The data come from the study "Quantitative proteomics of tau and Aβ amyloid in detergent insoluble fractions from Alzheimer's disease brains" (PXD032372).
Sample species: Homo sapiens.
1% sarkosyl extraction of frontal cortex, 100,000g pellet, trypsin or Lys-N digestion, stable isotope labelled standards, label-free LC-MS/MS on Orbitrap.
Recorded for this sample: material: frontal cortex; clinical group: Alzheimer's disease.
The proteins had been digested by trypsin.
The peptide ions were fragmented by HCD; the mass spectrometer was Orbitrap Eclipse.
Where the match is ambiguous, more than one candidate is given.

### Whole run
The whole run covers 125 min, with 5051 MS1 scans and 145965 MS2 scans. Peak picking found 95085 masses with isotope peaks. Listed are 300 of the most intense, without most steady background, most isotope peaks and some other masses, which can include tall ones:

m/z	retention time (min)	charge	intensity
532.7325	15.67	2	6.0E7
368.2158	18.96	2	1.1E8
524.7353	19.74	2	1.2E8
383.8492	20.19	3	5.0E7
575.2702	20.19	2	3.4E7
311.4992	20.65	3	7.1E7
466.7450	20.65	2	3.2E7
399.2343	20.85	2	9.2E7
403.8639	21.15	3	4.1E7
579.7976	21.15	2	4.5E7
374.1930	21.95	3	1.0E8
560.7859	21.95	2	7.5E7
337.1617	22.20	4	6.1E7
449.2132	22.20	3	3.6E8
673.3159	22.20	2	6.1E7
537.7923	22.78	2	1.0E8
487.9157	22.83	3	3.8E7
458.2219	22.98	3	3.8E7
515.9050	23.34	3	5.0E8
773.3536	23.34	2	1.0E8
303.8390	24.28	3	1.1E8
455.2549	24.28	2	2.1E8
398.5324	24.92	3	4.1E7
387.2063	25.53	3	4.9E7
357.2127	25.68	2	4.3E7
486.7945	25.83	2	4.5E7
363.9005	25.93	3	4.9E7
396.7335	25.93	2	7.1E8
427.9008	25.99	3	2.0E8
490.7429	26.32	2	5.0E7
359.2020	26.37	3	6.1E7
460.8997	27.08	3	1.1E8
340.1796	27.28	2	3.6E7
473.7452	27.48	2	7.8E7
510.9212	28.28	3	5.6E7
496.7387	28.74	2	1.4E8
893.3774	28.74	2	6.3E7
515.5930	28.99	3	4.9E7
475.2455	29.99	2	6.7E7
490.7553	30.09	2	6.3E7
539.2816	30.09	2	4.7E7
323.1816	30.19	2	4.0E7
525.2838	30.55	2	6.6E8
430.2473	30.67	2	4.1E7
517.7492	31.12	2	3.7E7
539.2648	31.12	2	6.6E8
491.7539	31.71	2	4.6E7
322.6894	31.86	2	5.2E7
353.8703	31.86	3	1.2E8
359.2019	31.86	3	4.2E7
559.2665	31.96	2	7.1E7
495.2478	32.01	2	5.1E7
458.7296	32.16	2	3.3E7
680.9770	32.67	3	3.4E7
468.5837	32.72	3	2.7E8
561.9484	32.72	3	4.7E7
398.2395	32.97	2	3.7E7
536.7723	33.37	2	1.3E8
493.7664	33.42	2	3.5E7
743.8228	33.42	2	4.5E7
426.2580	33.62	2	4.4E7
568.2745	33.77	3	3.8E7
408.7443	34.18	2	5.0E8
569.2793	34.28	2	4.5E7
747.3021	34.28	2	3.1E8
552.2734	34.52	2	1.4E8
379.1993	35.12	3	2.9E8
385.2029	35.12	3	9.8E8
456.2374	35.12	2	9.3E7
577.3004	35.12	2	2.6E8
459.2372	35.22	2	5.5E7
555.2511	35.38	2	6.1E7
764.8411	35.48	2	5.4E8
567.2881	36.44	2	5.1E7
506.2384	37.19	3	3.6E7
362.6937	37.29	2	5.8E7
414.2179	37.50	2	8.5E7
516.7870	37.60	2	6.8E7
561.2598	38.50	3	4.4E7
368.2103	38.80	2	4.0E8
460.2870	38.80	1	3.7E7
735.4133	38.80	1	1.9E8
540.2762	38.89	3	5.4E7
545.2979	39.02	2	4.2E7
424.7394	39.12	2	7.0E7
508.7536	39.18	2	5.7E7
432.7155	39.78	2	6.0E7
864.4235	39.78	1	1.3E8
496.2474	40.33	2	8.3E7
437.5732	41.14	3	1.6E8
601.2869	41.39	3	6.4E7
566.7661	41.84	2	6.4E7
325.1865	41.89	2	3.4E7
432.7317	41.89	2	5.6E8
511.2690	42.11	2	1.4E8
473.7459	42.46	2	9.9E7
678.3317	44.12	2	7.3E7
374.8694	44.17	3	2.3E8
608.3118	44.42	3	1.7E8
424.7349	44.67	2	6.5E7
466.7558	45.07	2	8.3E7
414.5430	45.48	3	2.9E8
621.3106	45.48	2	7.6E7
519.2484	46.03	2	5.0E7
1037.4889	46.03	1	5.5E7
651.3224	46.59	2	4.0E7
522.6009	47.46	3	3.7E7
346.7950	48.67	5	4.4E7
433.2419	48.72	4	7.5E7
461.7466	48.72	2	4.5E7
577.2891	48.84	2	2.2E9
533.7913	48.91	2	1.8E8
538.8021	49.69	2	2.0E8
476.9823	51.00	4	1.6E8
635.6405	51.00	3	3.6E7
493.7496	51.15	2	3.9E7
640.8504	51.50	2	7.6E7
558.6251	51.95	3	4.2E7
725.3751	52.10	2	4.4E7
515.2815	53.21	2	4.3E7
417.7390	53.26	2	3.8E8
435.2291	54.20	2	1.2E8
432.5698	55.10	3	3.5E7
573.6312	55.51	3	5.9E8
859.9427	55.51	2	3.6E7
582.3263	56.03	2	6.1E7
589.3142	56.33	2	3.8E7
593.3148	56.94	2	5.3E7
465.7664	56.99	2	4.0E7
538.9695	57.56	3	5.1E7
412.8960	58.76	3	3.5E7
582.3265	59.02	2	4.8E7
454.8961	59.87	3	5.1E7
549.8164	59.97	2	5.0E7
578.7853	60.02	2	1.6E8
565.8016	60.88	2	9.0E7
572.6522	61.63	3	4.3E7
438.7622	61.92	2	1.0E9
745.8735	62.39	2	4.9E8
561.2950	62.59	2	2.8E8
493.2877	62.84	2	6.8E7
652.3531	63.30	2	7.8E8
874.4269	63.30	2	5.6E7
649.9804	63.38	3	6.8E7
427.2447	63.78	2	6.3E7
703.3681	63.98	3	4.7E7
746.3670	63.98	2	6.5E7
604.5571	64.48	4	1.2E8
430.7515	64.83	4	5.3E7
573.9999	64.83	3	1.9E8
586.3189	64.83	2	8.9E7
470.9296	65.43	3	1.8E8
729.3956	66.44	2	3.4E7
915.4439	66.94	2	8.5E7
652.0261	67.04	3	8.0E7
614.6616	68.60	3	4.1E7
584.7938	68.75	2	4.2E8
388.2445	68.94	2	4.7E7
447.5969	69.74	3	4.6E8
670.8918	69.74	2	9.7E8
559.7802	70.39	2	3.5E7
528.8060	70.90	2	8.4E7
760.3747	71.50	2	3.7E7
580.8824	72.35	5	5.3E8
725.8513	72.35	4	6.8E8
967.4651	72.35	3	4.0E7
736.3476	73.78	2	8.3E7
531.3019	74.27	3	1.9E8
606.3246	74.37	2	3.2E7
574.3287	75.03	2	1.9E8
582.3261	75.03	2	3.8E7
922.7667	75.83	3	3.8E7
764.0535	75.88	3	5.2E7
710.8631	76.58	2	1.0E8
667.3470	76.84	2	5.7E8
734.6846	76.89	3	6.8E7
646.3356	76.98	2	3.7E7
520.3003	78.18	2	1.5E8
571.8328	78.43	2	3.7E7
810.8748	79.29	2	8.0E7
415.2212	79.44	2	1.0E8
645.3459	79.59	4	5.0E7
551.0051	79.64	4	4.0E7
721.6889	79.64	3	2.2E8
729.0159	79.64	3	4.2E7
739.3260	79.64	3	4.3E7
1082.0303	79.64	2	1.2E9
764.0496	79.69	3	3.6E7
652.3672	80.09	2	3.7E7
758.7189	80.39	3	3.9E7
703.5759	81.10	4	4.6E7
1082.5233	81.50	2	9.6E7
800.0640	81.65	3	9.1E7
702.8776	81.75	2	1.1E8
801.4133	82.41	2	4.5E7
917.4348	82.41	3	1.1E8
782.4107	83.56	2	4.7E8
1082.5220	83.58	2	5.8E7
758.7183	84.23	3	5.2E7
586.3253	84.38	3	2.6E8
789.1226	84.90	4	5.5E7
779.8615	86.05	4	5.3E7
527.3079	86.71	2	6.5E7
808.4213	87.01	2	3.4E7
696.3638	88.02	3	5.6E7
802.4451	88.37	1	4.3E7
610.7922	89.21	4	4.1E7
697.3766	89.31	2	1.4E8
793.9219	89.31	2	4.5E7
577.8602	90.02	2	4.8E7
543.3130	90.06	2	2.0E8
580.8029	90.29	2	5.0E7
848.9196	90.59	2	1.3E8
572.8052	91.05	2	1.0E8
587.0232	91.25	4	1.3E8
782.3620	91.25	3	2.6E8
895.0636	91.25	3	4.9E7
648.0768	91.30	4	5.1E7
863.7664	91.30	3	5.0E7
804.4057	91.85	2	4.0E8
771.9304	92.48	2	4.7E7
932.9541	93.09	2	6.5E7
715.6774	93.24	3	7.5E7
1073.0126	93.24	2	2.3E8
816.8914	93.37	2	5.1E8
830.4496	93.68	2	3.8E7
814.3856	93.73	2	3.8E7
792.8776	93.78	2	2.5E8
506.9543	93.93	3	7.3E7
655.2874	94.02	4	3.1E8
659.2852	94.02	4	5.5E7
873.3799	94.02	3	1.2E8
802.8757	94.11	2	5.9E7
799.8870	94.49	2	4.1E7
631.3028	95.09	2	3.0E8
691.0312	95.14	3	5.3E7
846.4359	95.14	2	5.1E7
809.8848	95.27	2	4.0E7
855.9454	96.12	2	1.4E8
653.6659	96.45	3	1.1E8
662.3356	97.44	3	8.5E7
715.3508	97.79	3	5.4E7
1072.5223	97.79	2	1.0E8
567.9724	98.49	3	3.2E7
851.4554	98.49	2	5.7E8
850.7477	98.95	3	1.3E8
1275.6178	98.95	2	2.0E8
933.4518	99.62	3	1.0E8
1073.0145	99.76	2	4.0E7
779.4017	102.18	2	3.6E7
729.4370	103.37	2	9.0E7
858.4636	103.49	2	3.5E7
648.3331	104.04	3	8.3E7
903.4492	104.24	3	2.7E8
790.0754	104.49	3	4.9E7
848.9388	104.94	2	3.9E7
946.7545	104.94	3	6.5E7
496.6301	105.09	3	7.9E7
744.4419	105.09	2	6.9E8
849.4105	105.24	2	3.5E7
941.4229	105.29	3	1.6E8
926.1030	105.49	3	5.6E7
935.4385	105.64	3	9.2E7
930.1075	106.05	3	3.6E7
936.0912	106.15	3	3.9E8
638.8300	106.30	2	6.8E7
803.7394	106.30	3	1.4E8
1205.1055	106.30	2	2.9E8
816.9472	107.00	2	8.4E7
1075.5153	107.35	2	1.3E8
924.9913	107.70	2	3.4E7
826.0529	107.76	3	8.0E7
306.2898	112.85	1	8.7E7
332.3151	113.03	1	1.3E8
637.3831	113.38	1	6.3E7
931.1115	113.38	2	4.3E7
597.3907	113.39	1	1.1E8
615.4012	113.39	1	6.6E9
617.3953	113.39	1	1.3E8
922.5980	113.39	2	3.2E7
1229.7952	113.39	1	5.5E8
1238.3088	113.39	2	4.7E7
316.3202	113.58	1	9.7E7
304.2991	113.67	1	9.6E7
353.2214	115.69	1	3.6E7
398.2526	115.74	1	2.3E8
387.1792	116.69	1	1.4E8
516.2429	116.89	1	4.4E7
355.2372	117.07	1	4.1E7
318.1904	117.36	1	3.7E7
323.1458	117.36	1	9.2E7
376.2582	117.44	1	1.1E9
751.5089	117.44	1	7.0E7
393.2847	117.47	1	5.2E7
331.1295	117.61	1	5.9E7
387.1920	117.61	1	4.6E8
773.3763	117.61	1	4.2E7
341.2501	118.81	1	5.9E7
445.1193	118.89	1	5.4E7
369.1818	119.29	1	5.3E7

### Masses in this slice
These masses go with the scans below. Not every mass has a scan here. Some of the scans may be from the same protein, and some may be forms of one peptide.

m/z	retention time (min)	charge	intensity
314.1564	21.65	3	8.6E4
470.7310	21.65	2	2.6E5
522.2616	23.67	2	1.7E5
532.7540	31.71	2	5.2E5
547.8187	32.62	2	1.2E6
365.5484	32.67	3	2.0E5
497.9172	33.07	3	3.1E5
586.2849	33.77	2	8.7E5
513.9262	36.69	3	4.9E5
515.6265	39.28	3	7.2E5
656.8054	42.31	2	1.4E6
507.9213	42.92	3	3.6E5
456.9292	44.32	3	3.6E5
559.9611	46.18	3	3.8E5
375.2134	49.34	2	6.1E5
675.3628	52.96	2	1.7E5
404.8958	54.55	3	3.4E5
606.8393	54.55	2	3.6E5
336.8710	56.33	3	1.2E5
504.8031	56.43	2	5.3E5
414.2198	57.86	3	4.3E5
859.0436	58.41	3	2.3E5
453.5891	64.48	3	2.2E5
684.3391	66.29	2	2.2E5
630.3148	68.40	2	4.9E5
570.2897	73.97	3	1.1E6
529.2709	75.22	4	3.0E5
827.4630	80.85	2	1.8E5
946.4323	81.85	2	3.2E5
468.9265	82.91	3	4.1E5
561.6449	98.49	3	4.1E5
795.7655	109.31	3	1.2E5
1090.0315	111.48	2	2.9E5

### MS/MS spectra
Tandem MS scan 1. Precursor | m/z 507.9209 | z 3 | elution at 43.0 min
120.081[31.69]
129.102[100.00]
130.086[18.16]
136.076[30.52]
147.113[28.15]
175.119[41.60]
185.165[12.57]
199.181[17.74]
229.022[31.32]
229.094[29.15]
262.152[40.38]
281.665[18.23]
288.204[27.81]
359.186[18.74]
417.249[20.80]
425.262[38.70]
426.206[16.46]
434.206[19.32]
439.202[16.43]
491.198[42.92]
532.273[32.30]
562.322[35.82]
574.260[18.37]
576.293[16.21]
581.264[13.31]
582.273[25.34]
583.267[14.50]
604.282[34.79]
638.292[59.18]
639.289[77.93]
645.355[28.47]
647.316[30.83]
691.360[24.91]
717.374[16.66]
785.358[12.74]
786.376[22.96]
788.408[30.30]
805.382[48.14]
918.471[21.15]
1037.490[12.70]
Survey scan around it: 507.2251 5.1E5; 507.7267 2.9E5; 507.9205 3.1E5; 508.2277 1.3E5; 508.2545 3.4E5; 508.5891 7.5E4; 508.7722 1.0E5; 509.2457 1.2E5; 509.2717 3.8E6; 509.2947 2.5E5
Best match: THDHLLC[+57.0215]LDGGGVK
Estimated confidence: 99%
Lower-ranked matches: none in contention
Explained peaks:
y1-H2O 129.102
y1-NH3 130.086
y1 147.113
b6++ 359.186
y5 417.249
b7++ 439.202
b4 491.198
y6 532.273
y11-NH3++ 576.293
b5 604.282
y7 645.355
b6 717.374
y8 805.382
y9 918.471
Apparently also in the isolation window: GGNFGFGDSR [z=2] - y1 175.119, b3 229.094, y2 262.152, y5 581.264, y6 638.292, y7 785.358

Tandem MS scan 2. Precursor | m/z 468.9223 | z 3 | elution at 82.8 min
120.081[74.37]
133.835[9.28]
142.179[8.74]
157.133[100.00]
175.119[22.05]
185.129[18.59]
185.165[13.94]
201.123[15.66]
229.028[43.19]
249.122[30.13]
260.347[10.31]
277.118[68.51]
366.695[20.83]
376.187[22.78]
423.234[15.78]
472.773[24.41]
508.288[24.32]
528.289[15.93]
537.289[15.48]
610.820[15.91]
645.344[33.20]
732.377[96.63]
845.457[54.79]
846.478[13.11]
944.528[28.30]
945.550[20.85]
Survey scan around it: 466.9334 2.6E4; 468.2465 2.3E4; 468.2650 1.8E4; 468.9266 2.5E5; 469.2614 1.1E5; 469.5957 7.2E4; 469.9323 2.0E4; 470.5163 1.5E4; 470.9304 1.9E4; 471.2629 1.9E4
Best match: ALFEVISHSFVR
Estimated confidence: 90%
Lower-ranked matches: none in contention
Explained peaks:
imm(F) 120.081
a2 157.133
y1 175.119
b2 185.129
int. IS 201.123
int. FE-CO 249.122
int. FE 277.118
y6++ 366.695
int. FEV 376.187
y7++ 423.234
y8++ 472.773
y4 508.288
y9-H2O++ 528.289
y9++ 537.289
y10++ 610.820
y5 645.344
y6 732.377
y7 845.457
y8 944.528

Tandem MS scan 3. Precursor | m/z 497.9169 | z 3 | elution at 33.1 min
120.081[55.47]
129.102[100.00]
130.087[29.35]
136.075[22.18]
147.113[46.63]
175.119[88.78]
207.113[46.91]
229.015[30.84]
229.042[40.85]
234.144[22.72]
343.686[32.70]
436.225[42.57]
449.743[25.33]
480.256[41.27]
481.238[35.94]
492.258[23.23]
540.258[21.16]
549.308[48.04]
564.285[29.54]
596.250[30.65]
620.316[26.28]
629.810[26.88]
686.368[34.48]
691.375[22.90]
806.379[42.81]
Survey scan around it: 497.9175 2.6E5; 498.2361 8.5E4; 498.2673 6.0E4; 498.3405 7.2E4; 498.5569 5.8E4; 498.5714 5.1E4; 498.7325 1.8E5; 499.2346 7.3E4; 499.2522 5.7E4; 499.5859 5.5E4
Best match: GEHGNTPLHLAMSK
Estimated confidence: 99%
Lower-ranked matches: none in contention
Explained peaks:
y1-H2O 129.102
y1-NH3 130.087
y1 147.113
y2 234.144
y6++ 343.686
y4 436.225
y5 549.308
b11++ 564.285
b6 596.250
b12++ 629.810
y6 686.368
b8 806.379

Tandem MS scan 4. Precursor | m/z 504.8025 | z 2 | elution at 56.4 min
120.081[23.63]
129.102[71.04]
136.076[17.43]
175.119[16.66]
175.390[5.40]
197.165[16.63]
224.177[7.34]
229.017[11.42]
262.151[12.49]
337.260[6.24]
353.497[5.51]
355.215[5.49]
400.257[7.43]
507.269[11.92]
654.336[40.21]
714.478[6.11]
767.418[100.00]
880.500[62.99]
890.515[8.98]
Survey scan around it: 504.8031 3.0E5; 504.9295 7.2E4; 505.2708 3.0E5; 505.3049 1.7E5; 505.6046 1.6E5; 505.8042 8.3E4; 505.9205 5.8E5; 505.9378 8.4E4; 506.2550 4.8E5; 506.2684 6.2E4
Best match: KLLFQGFR
Estimated confidence: 99%
Lower-ranked matches: none in contention
Explained peaks:
imm(F) 120.081
y1 175.119
b2-H2O 224.177
b3-H2O 337.260
y4 507.269
y5 654.336
y6 767.418
y7 880.500

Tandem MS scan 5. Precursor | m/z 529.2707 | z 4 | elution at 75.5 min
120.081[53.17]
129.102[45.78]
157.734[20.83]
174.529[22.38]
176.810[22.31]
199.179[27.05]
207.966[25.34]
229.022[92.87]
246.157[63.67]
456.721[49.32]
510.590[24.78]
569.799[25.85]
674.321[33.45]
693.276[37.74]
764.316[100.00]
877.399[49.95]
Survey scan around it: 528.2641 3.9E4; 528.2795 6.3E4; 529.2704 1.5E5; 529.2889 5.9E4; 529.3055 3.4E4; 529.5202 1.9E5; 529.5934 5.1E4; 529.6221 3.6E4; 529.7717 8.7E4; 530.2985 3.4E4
Best match: NRFDC[+57.0215]AIVLLTHGANADAR
Estimated confidence: 90%
Lower-ranked matches: none in contention
Explained peaks:
imm(F) 120.081
y2 246.157
y9++ 456.721
y11++ 569.799
y7 674.321
b5 693.276
b6 764.316
b7 877.399

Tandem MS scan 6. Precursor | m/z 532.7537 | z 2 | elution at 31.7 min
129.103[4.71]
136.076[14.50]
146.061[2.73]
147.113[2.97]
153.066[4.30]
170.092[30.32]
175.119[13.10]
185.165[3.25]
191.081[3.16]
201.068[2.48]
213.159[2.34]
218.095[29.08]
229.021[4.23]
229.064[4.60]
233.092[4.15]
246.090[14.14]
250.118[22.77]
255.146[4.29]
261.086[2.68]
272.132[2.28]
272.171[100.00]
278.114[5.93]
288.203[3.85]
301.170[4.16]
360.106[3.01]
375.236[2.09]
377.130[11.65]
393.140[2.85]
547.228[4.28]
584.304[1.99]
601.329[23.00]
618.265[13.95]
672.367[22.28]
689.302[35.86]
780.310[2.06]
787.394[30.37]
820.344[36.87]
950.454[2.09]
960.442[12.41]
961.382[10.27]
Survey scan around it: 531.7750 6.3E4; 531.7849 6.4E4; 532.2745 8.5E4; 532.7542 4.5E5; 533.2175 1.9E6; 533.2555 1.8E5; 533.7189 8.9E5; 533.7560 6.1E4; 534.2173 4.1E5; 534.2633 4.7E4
Best match: NYDAPETVR
Estimated confidence: 99%
Lower-ranked matches: none in contention
Explained peaks:
imm(Y) 136.076
y1 175.119
a2 250.118
b2-NH3 261.086
b2 278.114
y5++ 301.170
y3 375.236
b3 393.140
y5-NH3 584.304
y5 601.329
y6 672.367
y7 787.394
y8 950.454
Apparently also in the isolation window: NMMAAC[+57.0215]DPR [z=2] - b2 246.090, y2 272.171, b3 377.130, y4 547.228, y5 618.265, y6 689.302, y7 820.344

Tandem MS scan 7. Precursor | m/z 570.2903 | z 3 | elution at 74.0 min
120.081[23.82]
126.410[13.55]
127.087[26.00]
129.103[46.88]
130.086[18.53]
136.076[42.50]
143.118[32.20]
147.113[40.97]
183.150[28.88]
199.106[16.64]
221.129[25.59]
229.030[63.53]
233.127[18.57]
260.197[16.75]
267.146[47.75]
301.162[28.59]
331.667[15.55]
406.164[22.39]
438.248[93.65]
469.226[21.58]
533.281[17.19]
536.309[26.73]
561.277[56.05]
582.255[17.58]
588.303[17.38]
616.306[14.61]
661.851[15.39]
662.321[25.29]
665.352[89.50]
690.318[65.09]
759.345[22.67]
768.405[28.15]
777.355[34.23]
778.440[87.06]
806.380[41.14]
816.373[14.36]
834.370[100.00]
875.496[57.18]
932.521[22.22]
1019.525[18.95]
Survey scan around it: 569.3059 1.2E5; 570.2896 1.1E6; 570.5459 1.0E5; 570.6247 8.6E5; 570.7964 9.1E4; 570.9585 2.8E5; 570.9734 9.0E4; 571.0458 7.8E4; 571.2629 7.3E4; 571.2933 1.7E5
Best match: GSRPYESGPLEEFLK
Estimated confidence: 99%
Lower-ranked matches: none in contention
Explained peaks:
imm(F) 120.081
y1-H2O 129.103
y1-NH3 130.086
imm(Y) 136.076
y1 147.113
y2 260.197
b3 301.162
int. EEF 406.164
y7++ 438.248
int. PLEE 469.226
a5 533.281
y4 536.309
b5 561.277
y5 665.352
b6 690.318
b7-H2O 759.345
b7 777.355
y6 778.440
a8 806.380
b8-H2O 816.373
b8 834.370
y7 875.496
y8 932.521

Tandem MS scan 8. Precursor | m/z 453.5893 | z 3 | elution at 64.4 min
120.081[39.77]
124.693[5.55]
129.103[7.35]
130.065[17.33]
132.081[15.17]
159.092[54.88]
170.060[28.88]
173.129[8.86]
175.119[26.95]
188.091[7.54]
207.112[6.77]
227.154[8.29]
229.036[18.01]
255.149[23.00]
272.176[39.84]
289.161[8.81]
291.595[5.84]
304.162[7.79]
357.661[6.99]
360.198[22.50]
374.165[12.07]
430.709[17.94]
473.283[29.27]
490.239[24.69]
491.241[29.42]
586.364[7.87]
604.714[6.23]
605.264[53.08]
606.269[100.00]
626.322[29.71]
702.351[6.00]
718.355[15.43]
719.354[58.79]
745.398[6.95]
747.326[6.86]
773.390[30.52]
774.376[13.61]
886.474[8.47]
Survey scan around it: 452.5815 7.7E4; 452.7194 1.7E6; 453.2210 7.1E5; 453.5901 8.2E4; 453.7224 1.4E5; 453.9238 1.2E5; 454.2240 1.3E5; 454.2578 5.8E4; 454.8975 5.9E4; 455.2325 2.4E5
Best match: RSPVGEFLLAGGR
Estimated confidence: 99%
Lower-ranked matches: none in contention
Explained peaks:
imm(F) 120.081
y1 175.119
y3 289.161
y4 360.198
y5 473.283
y6 586.364
b6 626.322
a7 745.398
b7 773.390
b8 886.474

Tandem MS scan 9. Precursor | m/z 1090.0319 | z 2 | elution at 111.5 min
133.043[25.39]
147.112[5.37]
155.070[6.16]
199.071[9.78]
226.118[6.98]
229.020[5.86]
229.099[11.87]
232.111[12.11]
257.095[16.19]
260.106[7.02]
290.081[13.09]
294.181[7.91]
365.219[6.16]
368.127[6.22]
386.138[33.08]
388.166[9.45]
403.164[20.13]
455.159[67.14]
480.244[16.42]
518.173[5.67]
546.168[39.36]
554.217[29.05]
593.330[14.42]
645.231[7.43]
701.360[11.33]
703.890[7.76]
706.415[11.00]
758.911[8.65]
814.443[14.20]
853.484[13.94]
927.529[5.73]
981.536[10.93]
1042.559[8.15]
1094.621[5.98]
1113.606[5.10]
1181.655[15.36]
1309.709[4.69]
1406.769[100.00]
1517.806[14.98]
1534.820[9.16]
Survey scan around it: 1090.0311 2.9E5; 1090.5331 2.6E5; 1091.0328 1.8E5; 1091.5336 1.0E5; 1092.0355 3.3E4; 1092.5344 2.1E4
Best match: C[+39.9949]IEC[+57.0215]VQPQSLQFIIDAFK
Estimated confidence: 75%
Lower-ranked matches: another sequence or form - 25%
Explained peaks:
imm(C(cam)) 133.043
y1 147.112
int. QP 226.118
a2 229.099
int. C[+57.0215]V-CO 232.111
b2 257.095
int. C[+57.0215]V 260.106
int. EC[+57.0215] 290.081
y2 294.181
y3 365.219
b3-H2O 368.127
b3 386.138
int. C[+57.0215]VQ 388.166
int. IEC[+57.0215] 403.164
y4 480.244
a4 518.173
b4 546.168
y5 593.330
b5 645.231
int. PQSLQF 701.360
y12++ 703.890
y6 706.415
y13-H2O++ 758.911
y7 853.484
y8 981.536
y9 1094.621
y10 1181.655
y11 1309.709
y12 1406.769
y13-NH3 1517.806
y13 1534.820

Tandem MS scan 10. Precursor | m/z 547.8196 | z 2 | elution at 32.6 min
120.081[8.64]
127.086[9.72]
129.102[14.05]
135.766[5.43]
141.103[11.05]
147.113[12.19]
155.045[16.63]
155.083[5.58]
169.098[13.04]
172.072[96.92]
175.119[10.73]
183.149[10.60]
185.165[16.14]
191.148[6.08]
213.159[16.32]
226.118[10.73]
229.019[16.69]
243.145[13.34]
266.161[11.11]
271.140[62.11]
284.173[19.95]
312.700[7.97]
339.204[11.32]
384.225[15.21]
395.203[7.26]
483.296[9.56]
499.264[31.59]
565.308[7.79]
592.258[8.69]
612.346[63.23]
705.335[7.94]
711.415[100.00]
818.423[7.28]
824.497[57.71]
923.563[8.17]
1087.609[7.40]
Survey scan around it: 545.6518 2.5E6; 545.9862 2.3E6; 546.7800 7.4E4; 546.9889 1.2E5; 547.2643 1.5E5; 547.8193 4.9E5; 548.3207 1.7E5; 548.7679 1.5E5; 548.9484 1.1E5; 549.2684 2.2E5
Best match: GNVLVLSQHK
Estimated confidence: 99%
Lower-ranked matches: none in contention
Explained peaks:
y1-H2O 129.102
y1 147.113
b2-NH3 155.045
b2 172.072
int. VL-CO 185.165
int. VL 213.159
a3 243.145
y2-H2O 266.161
b3 271.140
y2 284.173
b4 384.225
y3-NH3 395.203
b5 483.296
y4 499.264
y5 612.346
y6 711.415
y7 824.497
y8 923.563

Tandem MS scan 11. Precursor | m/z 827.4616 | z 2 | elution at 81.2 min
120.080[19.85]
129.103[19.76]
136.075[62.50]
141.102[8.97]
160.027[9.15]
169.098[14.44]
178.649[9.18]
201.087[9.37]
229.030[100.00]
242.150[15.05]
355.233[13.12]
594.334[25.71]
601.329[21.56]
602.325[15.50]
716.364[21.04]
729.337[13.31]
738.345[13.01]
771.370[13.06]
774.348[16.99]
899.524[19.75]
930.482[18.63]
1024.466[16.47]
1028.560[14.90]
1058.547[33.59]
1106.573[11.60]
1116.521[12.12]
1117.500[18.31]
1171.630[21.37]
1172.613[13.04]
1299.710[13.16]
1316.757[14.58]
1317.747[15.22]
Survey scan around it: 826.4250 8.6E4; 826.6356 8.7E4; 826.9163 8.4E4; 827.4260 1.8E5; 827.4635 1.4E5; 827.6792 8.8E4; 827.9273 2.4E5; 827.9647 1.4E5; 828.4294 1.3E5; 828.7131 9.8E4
Best match: LLQQLQTLDSPELR
Estimated confidence: 90%
Lower-ranked matches: none in contention
Explained peaks:
b3 355.233
y5 601.329
y8 930.482
y9 1058.547
y10 1171.630

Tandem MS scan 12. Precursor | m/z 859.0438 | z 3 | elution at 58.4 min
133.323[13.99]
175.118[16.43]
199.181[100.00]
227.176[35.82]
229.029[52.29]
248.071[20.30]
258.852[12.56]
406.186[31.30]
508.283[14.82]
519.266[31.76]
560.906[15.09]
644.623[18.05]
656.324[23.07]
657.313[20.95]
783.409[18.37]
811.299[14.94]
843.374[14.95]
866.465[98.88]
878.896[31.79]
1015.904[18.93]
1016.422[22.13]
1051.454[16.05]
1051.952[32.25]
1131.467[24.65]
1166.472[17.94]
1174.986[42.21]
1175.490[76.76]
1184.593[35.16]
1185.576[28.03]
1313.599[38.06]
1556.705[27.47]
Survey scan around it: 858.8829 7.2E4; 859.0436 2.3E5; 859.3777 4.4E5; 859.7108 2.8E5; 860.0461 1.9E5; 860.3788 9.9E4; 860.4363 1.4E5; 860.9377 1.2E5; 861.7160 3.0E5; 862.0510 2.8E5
Best match: IISC[+57.0215]ANC[+57.0215]AENEEGC[+57.0215]TPLHLAC[+57.0215]R
Estimated confidence: 99%
Lower-ranked matches: none in contention
Explained peaks:
y1 175.118
a2 199.181
b2 227.176
int. SC[+57.0215] 248.071
y3 406.186
y4 519.266
y5 656.324
y11++ 657.313
y14++ 843.374
y7 866.465
y15++ 878.896
y18++ 1051.454
y18++ iso1 1051.952
y19++ 1131.467
y20-NH3++ 1166.472
y20++ 1174.986
y20++ iso1 1175.490
y11 1313.599
y13 1556.705

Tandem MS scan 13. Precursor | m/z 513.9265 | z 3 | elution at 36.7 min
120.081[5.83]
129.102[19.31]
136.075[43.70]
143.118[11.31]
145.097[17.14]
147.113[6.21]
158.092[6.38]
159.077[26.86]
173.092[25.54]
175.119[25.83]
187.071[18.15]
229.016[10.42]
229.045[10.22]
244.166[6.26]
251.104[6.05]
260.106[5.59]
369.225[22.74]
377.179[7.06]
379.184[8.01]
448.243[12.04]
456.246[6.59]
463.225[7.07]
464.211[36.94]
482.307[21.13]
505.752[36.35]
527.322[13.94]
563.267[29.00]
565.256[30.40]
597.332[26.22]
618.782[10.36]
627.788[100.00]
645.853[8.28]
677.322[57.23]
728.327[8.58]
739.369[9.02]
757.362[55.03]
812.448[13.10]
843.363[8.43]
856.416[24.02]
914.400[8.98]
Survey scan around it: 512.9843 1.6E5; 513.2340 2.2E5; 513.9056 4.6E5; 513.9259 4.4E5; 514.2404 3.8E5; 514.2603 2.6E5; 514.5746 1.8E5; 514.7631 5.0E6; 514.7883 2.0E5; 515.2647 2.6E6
Best match: VKEVAVADYTSSDR
Estimated confidence: 99%
Lower-ranked matches: none in contention
Explained peaks:
imm(Y) 136.075
y1-NH3 158.092
y1 175.119
y3 377.179
y4 464.211
b5 527.322
y5 565.256
y6 728.327
b8 812.448
y7 843.363
y8 914.400
Apparently also in the isolation window: TAVC[+57.0215]DIPPR [z=2] - b2 173.092, y3 369.225, y4 482.307, y5 597.332, b7 757.362

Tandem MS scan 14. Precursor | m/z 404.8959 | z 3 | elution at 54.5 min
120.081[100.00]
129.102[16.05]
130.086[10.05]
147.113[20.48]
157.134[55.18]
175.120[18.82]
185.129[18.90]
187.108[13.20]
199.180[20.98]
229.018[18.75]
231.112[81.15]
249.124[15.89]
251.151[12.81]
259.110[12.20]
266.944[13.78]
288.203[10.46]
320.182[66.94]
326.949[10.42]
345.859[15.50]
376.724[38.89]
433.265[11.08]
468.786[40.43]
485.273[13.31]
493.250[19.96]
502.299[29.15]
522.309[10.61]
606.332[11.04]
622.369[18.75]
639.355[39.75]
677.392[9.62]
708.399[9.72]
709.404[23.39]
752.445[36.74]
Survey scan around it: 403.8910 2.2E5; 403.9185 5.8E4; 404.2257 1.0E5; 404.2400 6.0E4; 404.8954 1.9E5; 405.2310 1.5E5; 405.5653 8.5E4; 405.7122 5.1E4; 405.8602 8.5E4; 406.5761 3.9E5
Best match: EFAILHQNLK
Estimated confidence: 99%
Lower-ranked matches: none in contention
Explained peaks:
imm(F) 120.081
y1-H2O 129.102
y1-NH3 130.086
y1 147.113
int. AI-CO 157.134
int. AI 185.129
a2 249.124
int. LH 251.151
b2-H2O 259.110
y5++ 320.182
y6++ 376.724
y7++ 433.265
y8++ 468.786
y4-NH3 485.273
int. LHQN 493.250
y4 502.299
y5 639.355
y6 752.445

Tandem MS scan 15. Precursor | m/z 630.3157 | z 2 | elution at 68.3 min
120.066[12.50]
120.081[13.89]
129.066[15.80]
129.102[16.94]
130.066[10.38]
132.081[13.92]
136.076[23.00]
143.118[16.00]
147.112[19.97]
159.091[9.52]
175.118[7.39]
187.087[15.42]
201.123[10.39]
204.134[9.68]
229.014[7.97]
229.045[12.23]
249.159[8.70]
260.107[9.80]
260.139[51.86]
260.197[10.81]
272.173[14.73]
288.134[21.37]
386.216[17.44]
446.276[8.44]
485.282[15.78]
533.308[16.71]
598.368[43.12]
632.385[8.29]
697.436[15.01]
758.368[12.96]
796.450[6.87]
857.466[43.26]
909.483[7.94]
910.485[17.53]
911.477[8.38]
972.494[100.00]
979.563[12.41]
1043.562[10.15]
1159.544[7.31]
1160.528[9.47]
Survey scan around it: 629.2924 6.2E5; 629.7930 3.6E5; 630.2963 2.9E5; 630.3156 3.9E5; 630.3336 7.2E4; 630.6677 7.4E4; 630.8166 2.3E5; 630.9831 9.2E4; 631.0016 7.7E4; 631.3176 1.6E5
Best match: TWDC[+57.0215]VLVNPR
Estimated confidence: 99%
Lower-ranked matches: none in contention
Explained peaks:
imm(W) 159.091
y1 175.118
int. C[+57.0215]V 260.107
a2 260.139
y2 272.173
b2 288.134
y3 386.216
y4 485.282
y5 598.368
y6 697.436
y7 857.466
y8 972.494

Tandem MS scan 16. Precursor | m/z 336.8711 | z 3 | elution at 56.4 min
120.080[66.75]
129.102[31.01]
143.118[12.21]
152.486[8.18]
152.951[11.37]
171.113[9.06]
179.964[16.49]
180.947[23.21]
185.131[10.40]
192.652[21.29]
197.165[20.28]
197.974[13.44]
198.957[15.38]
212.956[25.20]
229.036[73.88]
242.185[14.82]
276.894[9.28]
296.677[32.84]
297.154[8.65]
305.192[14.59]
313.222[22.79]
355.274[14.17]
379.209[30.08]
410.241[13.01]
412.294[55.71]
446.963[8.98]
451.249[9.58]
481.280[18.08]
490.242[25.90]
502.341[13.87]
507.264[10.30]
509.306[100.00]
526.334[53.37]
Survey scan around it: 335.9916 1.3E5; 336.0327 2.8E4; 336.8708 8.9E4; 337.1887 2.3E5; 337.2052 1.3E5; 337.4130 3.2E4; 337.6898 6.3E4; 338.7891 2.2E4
Best match: KLLFQGFR
Estimated confidence: 95%
Lower-ranked matches: none in contention
Explained peaks:
imm(F) 120.080
b2 242.185
b3 355.274
y3 379.209
y4-NH3 490.242
b4 502.341
y4 507.264

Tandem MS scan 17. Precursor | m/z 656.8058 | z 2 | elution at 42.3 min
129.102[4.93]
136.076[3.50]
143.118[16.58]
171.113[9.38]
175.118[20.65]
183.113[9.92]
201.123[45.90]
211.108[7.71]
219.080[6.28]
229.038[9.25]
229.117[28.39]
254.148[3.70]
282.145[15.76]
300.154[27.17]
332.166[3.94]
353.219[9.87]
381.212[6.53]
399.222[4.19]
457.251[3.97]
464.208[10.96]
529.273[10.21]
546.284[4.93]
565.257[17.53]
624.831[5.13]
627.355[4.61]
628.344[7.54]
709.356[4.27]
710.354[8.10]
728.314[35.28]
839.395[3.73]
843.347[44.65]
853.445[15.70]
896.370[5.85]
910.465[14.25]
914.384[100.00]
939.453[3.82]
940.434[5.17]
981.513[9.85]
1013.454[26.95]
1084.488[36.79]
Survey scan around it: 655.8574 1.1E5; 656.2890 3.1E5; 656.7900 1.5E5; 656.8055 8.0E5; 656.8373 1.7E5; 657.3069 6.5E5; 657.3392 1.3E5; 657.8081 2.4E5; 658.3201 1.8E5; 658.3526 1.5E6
Against scan 13, this peptide measures about 227.16 Da lighter. The peaks in common include scan 13's y1, y4, y5, y6, y7 and y8. Moved by the same mass: scan 13's b5 to 300.154 (b3 here).
Best match: EVAVADYTSSDR
Estimated confidence: 99%
Lower-ranked matches: none in contention
Explained peaks:
imm(Y) 136.076
int. VA-CO 143.118
int. VA 171.113
y1 175.118
a2 201.123
b2-H2O 211.108
b2 229.117
b3-H2O 282.145
b3 300.154
b4-H2O 381.212
b4 399.222
y4 464.208
y5 565.257
y6 728.314
y7 843.347
y8-H2O 896.370
y8 914.384
y9 1013.454
y10 1084.488

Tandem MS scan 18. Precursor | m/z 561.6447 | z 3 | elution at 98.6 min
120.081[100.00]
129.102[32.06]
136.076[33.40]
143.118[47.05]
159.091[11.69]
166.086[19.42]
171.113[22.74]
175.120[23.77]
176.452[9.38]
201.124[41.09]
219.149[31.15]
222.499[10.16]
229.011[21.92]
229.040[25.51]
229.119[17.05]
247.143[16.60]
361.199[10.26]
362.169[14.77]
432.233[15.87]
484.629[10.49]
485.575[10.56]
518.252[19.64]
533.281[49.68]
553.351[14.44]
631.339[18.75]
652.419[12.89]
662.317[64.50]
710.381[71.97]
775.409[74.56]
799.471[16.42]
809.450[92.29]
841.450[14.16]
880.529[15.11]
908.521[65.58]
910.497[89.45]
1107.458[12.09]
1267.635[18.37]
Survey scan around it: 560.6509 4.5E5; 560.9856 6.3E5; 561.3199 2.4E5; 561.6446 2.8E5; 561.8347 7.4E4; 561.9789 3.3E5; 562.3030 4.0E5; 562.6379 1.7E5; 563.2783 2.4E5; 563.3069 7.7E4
Best match: DLLRPDVVLETAWR
Estimated confidence: 99%
Lower-ranked matches: none in contention
Explained peaks:
imm(W) 159.091
y1 175.120
a2 201.124
b2 229.119
y2 361.199
y3 432.233
y4 533.281
y5 662.317
b6 710.381
y6 775.409
b7 809.450
a8 880.529
b8 908.521

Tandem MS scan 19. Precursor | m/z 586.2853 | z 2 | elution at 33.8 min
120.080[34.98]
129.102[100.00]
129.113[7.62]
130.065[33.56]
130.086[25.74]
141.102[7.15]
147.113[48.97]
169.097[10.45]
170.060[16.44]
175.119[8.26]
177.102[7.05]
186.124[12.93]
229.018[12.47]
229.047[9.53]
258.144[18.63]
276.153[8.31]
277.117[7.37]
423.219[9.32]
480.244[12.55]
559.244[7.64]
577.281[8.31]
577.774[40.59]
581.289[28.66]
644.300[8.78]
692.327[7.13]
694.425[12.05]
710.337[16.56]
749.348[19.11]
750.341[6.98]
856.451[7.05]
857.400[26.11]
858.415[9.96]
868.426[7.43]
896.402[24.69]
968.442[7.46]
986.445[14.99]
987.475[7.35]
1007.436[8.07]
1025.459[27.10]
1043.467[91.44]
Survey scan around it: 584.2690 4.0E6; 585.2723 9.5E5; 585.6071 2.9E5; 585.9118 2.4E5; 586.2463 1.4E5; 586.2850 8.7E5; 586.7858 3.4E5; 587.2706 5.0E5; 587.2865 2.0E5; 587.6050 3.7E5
Best match: KGEFETGFEK
Estimated confidence: 99%
Lower-ranked matches: none in contention
Explained peaks:
imm(F) 120.080
y1-H2O 129.102
y1-NH3 130.086
y1 147.113
b2-NH3 169.097
b2 186.124
y2-H2O 258.144
y2 276.153
int. EF 277.117
y3 423.219
y4 480.244
precursor-H2O++ 577.281
precursor-NH3++ 577.774
y5 581.289
b6 692.327
y6 710.337
b7 749.348
y7 857.400
b8 896.402
y8-H2O 968.442
y8 986.445
b9-H2O 1007.436
b9 1025.459
y9 1043.467

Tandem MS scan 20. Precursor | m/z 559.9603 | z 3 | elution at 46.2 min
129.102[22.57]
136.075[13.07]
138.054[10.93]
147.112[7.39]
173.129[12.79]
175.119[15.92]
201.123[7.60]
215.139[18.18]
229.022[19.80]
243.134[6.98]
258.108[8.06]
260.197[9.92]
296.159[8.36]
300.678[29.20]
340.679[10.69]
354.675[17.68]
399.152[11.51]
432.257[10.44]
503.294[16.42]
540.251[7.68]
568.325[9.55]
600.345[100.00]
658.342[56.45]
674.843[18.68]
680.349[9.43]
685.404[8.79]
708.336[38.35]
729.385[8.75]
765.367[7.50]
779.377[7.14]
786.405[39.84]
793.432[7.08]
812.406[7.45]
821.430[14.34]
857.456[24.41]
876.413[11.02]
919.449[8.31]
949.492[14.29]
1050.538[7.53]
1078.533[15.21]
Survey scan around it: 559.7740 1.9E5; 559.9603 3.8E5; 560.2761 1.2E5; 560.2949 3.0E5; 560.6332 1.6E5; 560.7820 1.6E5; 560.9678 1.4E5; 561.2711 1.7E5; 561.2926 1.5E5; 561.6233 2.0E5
Best match: GDRGPGPALAGEPAGSLR
Estimated confidence: 99%
Lower-ranked matches: none in contention
Explained peaks:
int. SL-CO 173.129
y1 175.119
int. SL 201.123
int. AGE 258.108
y6++ 300.678
b8++ 354.675
y4 432.257
y5 503.294
b6 540.251
y6 600.345
a8 680.349
b8 708.336
y7 729.385
y8 786.405
a9 793.432
b9 821.430
y9 857.456
b11 949.492
a12 1050.538
b12 1078.533

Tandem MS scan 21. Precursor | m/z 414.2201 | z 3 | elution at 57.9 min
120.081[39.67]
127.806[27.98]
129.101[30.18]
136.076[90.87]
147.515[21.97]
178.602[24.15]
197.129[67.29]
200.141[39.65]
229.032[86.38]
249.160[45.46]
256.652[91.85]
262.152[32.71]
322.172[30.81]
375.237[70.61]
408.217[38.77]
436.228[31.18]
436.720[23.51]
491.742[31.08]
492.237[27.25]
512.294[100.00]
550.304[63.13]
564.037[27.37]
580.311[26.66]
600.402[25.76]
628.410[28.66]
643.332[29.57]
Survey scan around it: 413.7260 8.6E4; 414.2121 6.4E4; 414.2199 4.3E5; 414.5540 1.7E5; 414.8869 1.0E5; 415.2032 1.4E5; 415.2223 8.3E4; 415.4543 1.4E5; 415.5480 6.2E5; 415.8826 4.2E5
Best match: QLQDLMHISR
Estimated confidence: 99%
Lower-ranked matches: none in contention
Explained peaks:
y4++ 256.652
y2 262.152
y5++ 322.172
y3 375.237
precursor-H2O+++ 408.217
y7++ 436.228
y8-NH3++ 491.742
y4 512.294
b5-H2O 580.311
y5 643.332

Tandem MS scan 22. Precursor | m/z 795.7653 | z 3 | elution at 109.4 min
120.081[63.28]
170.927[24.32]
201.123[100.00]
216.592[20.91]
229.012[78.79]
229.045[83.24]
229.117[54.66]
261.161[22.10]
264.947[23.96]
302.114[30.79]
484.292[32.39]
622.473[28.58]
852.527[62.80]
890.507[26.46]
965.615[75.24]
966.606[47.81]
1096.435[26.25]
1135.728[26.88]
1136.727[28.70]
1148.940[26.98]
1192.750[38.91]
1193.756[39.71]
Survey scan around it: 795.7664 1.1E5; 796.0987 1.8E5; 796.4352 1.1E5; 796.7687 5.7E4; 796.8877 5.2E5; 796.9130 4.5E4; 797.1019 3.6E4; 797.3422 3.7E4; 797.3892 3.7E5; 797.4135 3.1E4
Best match: DLFDWVAGTSTGGILALAILHSK
Estimated confidence: 90%
Lower-ranked matches: none in contention
Explained peaks:
imm(F) 120.081
a2 201.123
b2 229.117
int. LF 261.161
int. DW 302.114
y4 484.292
y8 852.527
y9 965.615
y11 1135.728
y11 iso1 1136.727
y12 1192.750
y12 iso1 1193.756

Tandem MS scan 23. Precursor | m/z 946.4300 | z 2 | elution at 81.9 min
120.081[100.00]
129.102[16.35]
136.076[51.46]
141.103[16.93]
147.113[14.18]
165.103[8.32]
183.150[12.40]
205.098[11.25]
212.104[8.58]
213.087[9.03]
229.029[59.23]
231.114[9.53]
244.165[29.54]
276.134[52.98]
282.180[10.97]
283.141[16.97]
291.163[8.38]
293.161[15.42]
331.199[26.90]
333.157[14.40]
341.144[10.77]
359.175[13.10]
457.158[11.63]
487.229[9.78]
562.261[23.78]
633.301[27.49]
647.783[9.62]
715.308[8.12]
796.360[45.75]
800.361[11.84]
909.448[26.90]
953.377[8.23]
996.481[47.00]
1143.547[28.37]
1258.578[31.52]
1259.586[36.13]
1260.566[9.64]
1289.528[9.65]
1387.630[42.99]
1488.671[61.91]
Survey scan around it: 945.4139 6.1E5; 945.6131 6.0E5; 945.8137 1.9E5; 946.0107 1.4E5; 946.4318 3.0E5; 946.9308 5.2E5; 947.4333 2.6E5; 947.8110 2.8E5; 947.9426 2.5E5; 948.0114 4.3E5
Best match: AGFQTEDFSLYAC[+57.0215]ASPK
Estimated confidence: 99%
Lower-ranked matches: none in contention
Explained peaks:
imm(F) 120.081
y1-H2O 129.102
imm(Y) 136.076
y1 147.113
int. GF 205.098
y2 244.165
b3 276.134
y3 331.199
int. GFQ 333.157
b5-H2O 487.229
y5 562.261
y6 633.301
y7 796.360
y14-NH3++ 800.361
y8 909.448
y9 996.481
y10 1143.547
y11 1258.578
y11 iso1 1259.586
y12 1387.630
y13 1488.671

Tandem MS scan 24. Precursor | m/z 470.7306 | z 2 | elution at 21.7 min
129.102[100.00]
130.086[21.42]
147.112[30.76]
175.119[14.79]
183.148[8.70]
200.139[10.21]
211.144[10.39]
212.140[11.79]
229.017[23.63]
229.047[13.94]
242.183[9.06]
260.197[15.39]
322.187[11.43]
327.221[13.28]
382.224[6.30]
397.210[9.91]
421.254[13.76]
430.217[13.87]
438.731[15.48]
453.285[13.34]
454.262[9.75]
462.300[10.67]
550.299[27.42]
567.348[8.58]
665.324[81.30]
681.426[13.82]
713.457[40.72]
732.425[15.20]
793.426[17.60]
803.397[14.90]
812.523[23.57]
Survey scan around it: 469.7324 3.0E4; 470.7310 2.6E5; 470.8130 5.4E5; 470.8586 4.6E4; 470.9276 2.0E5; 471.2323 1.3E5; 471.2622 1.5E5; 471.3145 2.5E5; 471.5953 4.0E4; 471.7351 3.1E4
Best match: M[+15.9949]KDEVFR
Estimated confidence: 99%
Lower-ranked matches: none in contention
Explained peaks:
y1 175.119
b2-CH4SO 212.140
y2 322.187
y6++ 397.210
y3 421.254
precursor-CH4SO++ 438.731
y4 550.299
y5 665.324
y6 793.426

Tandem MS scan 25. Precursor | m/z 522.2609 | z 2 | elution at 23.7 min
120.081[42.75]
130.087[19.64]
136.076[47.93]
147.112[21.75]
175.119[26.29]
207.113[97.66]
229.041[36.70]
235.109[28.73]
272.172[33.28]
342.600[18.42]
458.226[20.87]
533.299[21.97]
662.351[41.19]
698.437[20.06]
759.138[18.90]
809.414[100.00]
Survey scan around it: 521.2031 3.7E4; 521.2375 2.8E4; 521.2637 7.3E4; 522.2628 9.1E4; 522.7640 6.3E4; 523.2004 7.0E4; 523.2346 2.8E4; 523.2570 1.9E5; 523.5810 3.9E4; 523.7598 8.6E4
Best match: AYFETERK
Estimated confidence: 98%
Lower-ranked matches: none in contention
Explained peaks:
imm(F) 120.081
y1-NH3 130.087
imm(Y) 136.076
y1 147.112
a2 207.113
b2 235.109
y4 533.299
y5 662.351
y6 809.414

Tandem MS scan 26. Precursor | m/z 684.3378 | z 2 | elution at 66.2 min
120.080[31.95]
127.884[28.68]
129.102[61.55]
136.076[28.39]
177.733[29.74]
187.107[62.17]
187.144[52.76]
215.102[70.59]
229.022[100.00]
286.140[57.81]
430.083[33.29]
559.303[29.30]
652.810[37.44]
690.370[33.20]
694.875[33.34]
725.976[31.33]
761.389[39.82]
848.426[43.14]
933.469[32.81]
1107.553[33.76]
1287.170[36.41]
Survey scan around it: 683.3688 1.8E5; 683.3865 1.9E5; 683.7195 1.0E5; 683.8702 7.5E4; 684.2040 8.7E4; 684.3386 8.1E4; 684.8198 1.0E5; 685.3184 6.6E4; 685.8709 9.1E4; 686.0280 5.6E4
Best match: DVAAYSASLEDVK
Estimated confidence: 90%
Lower-ranked matches: none in contention
Explained peaks:
y1-H2O 129.102
imm(Y) 136.076
a2 187.107
b2 215.102
b3 286.140
y6 690.370
y7 761.389
y8 848.426

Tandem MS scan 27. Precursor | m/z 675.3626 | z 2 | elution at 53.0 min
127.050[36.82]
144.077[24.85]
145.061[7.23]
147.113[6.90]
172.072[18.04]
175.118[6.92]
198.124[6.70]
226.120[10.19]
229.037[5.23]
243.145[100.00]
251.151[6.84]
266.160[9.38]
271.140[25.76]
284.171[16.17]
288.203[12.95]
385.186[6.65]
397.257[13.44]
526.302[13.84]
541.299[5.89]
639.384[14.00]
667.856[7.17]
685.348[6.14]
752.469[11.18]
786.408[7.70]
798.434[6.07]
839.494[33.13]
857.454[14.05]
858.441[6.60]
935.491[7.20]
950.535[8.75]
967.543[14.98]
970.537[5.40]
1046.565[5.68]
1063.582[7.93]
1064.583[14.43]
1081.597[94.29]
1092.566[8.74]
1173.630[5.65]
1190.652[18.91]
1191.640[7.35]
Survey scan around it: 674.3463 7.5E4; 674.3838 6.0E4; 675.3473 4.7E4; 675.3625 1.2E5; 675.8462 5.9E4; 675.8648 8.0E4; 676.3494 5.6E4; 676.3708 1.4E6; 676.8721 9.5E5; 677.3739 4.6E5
Compared with scan 20, this peptide measures about 328.15 Da lighter. The peaks in common include that scan's y1, y8 and y9.
Best match: GPGPALAGEPAGSLR
Estimated confidence: 90%
Lower-ranked matches: none in contention
Explained peaks:
y1 175.118
y2 288.203
y8 786.408
y9 857.454
y10 970.537

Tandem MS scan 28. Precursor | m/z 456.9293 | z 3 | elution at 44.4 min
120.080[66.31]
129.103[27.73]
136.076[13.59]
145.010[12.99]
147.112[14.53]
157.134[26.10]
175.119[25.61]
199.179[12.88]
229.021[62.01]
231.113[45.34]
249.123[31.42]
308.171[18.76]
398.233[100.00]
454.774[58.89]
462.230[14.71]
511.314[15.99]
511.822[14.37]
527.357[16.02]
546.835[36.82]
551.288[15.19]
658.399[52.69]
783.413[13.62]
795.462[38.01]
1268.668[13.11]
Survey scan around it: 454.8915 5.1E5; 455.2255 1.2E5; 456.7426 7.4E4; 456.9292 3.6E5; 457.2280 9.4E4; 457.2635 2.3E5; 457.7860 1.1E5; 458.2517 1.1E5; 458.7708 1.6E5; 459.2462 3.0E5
Against scan 14, the neutral mass is about 156.10 Da heavier. Shifted by that mass, divided by the ion's charge: scan 14's y4 to 658.399 (y5 here), y5 to 795.462 (y6 here), y5++ to 398.233 (y6++ here), y6++ to 454.774 (y7++ here), y7++ to 511.314 (y8++ here).
Best match: EFAILHQNLKR
Estimated confidence: 99%
Lower-ranked matches: none in contention
Explained peaks:
imm(F) 120.080
y1 175.119
a2 249.123
y6++ 398.233
y7++ 454.774
y8++ 511.314
y9++ 546.835
y5 658.399
y6 795.462

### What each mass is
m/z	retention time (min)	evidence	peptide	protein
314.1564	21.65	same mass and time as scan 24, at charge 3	M[+15.9949]KDEVFR	PLA2G6
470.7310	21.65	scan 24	M[+15.9949]KDEVFR	PLA2G6
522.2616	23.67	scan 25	AYFETERK	GSPT2
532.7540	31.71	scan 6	NYDAPETVR	PLA2G6
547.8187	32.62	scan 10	GNVLVLSQHK	PUM1
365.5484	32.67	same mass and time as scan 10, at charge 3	GNVLVLSQHK	PUM1
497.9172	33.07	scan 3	GEHGNTPLHLAMSK	PLA2G6
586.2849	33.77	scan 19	KGEFETGFEK	GSPT2 (or a close relative)
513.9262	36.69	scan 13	VKEVAVADYTSSDR	PLA2G6
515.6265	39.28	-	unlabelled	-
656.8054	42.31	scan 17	EVAVADYTSSDR	PLA2G6
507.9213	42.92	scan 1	THDHLLC[+57.0215]LDGGGVK	PLA2G6
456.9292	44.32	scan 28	EFAILHQNLKR	SNX27
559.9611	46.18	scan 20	GDRGPGPALAGEPAGSLR	C2CD2L
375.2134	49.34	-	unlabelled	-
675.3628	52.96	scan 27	GPGPALAGEPAGSLR	C2CD2L
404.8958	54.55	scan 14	EFAILHQNLK	SNX27
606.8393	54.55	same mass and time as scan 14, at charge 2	EFAILHQNLK	SNX27
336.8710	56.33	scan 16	KLLFQGFR	BRAF
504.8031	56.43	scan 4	KLLFQGFR	BRAF
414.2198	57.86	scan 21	QLQDLMHISR	a variant or close relative of PLA2G6
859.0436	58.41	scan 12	IISC[+57.0215]ANC[+57.0215]AENEEGC[+57.0215]TPLHLAC[+57.0215]R	PLA2G6
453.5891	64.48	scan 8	RSPVGEFLLAGGR	TSC2
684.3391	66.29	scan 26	DVAAYSASLEDVK	TSC2
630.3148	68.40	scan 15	TWDC[+57.0215]VLVNPR	PLA2G6
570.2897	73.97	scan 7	GSRPYESGPLEEFLK	PLA2G6
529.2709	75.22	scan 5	NRFDC[+57.0215]AIVLLTHGANADAR	PLA2G6
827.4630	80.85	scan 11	LLQQLQTLDSPELR	TSC2
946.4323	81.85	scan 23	AGFQTEDFSLYAC[+57.0215]ASPK	BRAF
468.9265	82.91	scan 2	ALFEVISHSFVR	SNX27
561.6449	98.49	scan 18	DLLRPDVVLETAWR	CLTC
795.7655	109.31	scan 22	DLFDWVAGTSTGGILALAILHSK	PLA2G6
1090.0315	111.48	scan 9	C[+39.9949]IEC[+57.0215]VQPQSLQFIIDAFK (uncertain)	PUM1 (or a close relative), if the peptide is right

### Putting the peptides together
- Scans 1, 3, 5, 6, 7, 12, 13, 15, 17, 21, 22 and 24: 12 peptides of 85/88 kDa calcium-independent phospholipase A2 (PLA2G6, O60733) or of its close relatives.
- Scans 2, 14 and 28: 3 peptides of Sorting nexin-27 (SNX27, Q96L92). These scans cover residues 199-209 and 319-330 of its 541 residues.
- Scans 4, 16 and 23: 2 peptides of Serine/threonine-protein kinase B-raf (BRAF, P15056). These scans cover residues 253-260 and 736-752 of its 766 residues.
- Scans 8, 11 and 26: 3 peptides of Tuberin (TSC2, P49815). These scans cover residues 368-381, 549-561 and 1044-1056 of its 1807 residues.
- Scans 19 and 25: 2 peptides of Eukaryotic peptide chain release factor GTP-binding subunit ERF3B (GSPT2, Q8IYD1). These scans cover residues 274-281 and 316-325 of its 628 residues. 1 of the peptides could also come from a close relative.
- Scans 20 and 27: 2 peptides of Phospholipid transfer protein C2CD2L (C2CD2L, O14523). These scans cover residues 44-61 of its 706 residues.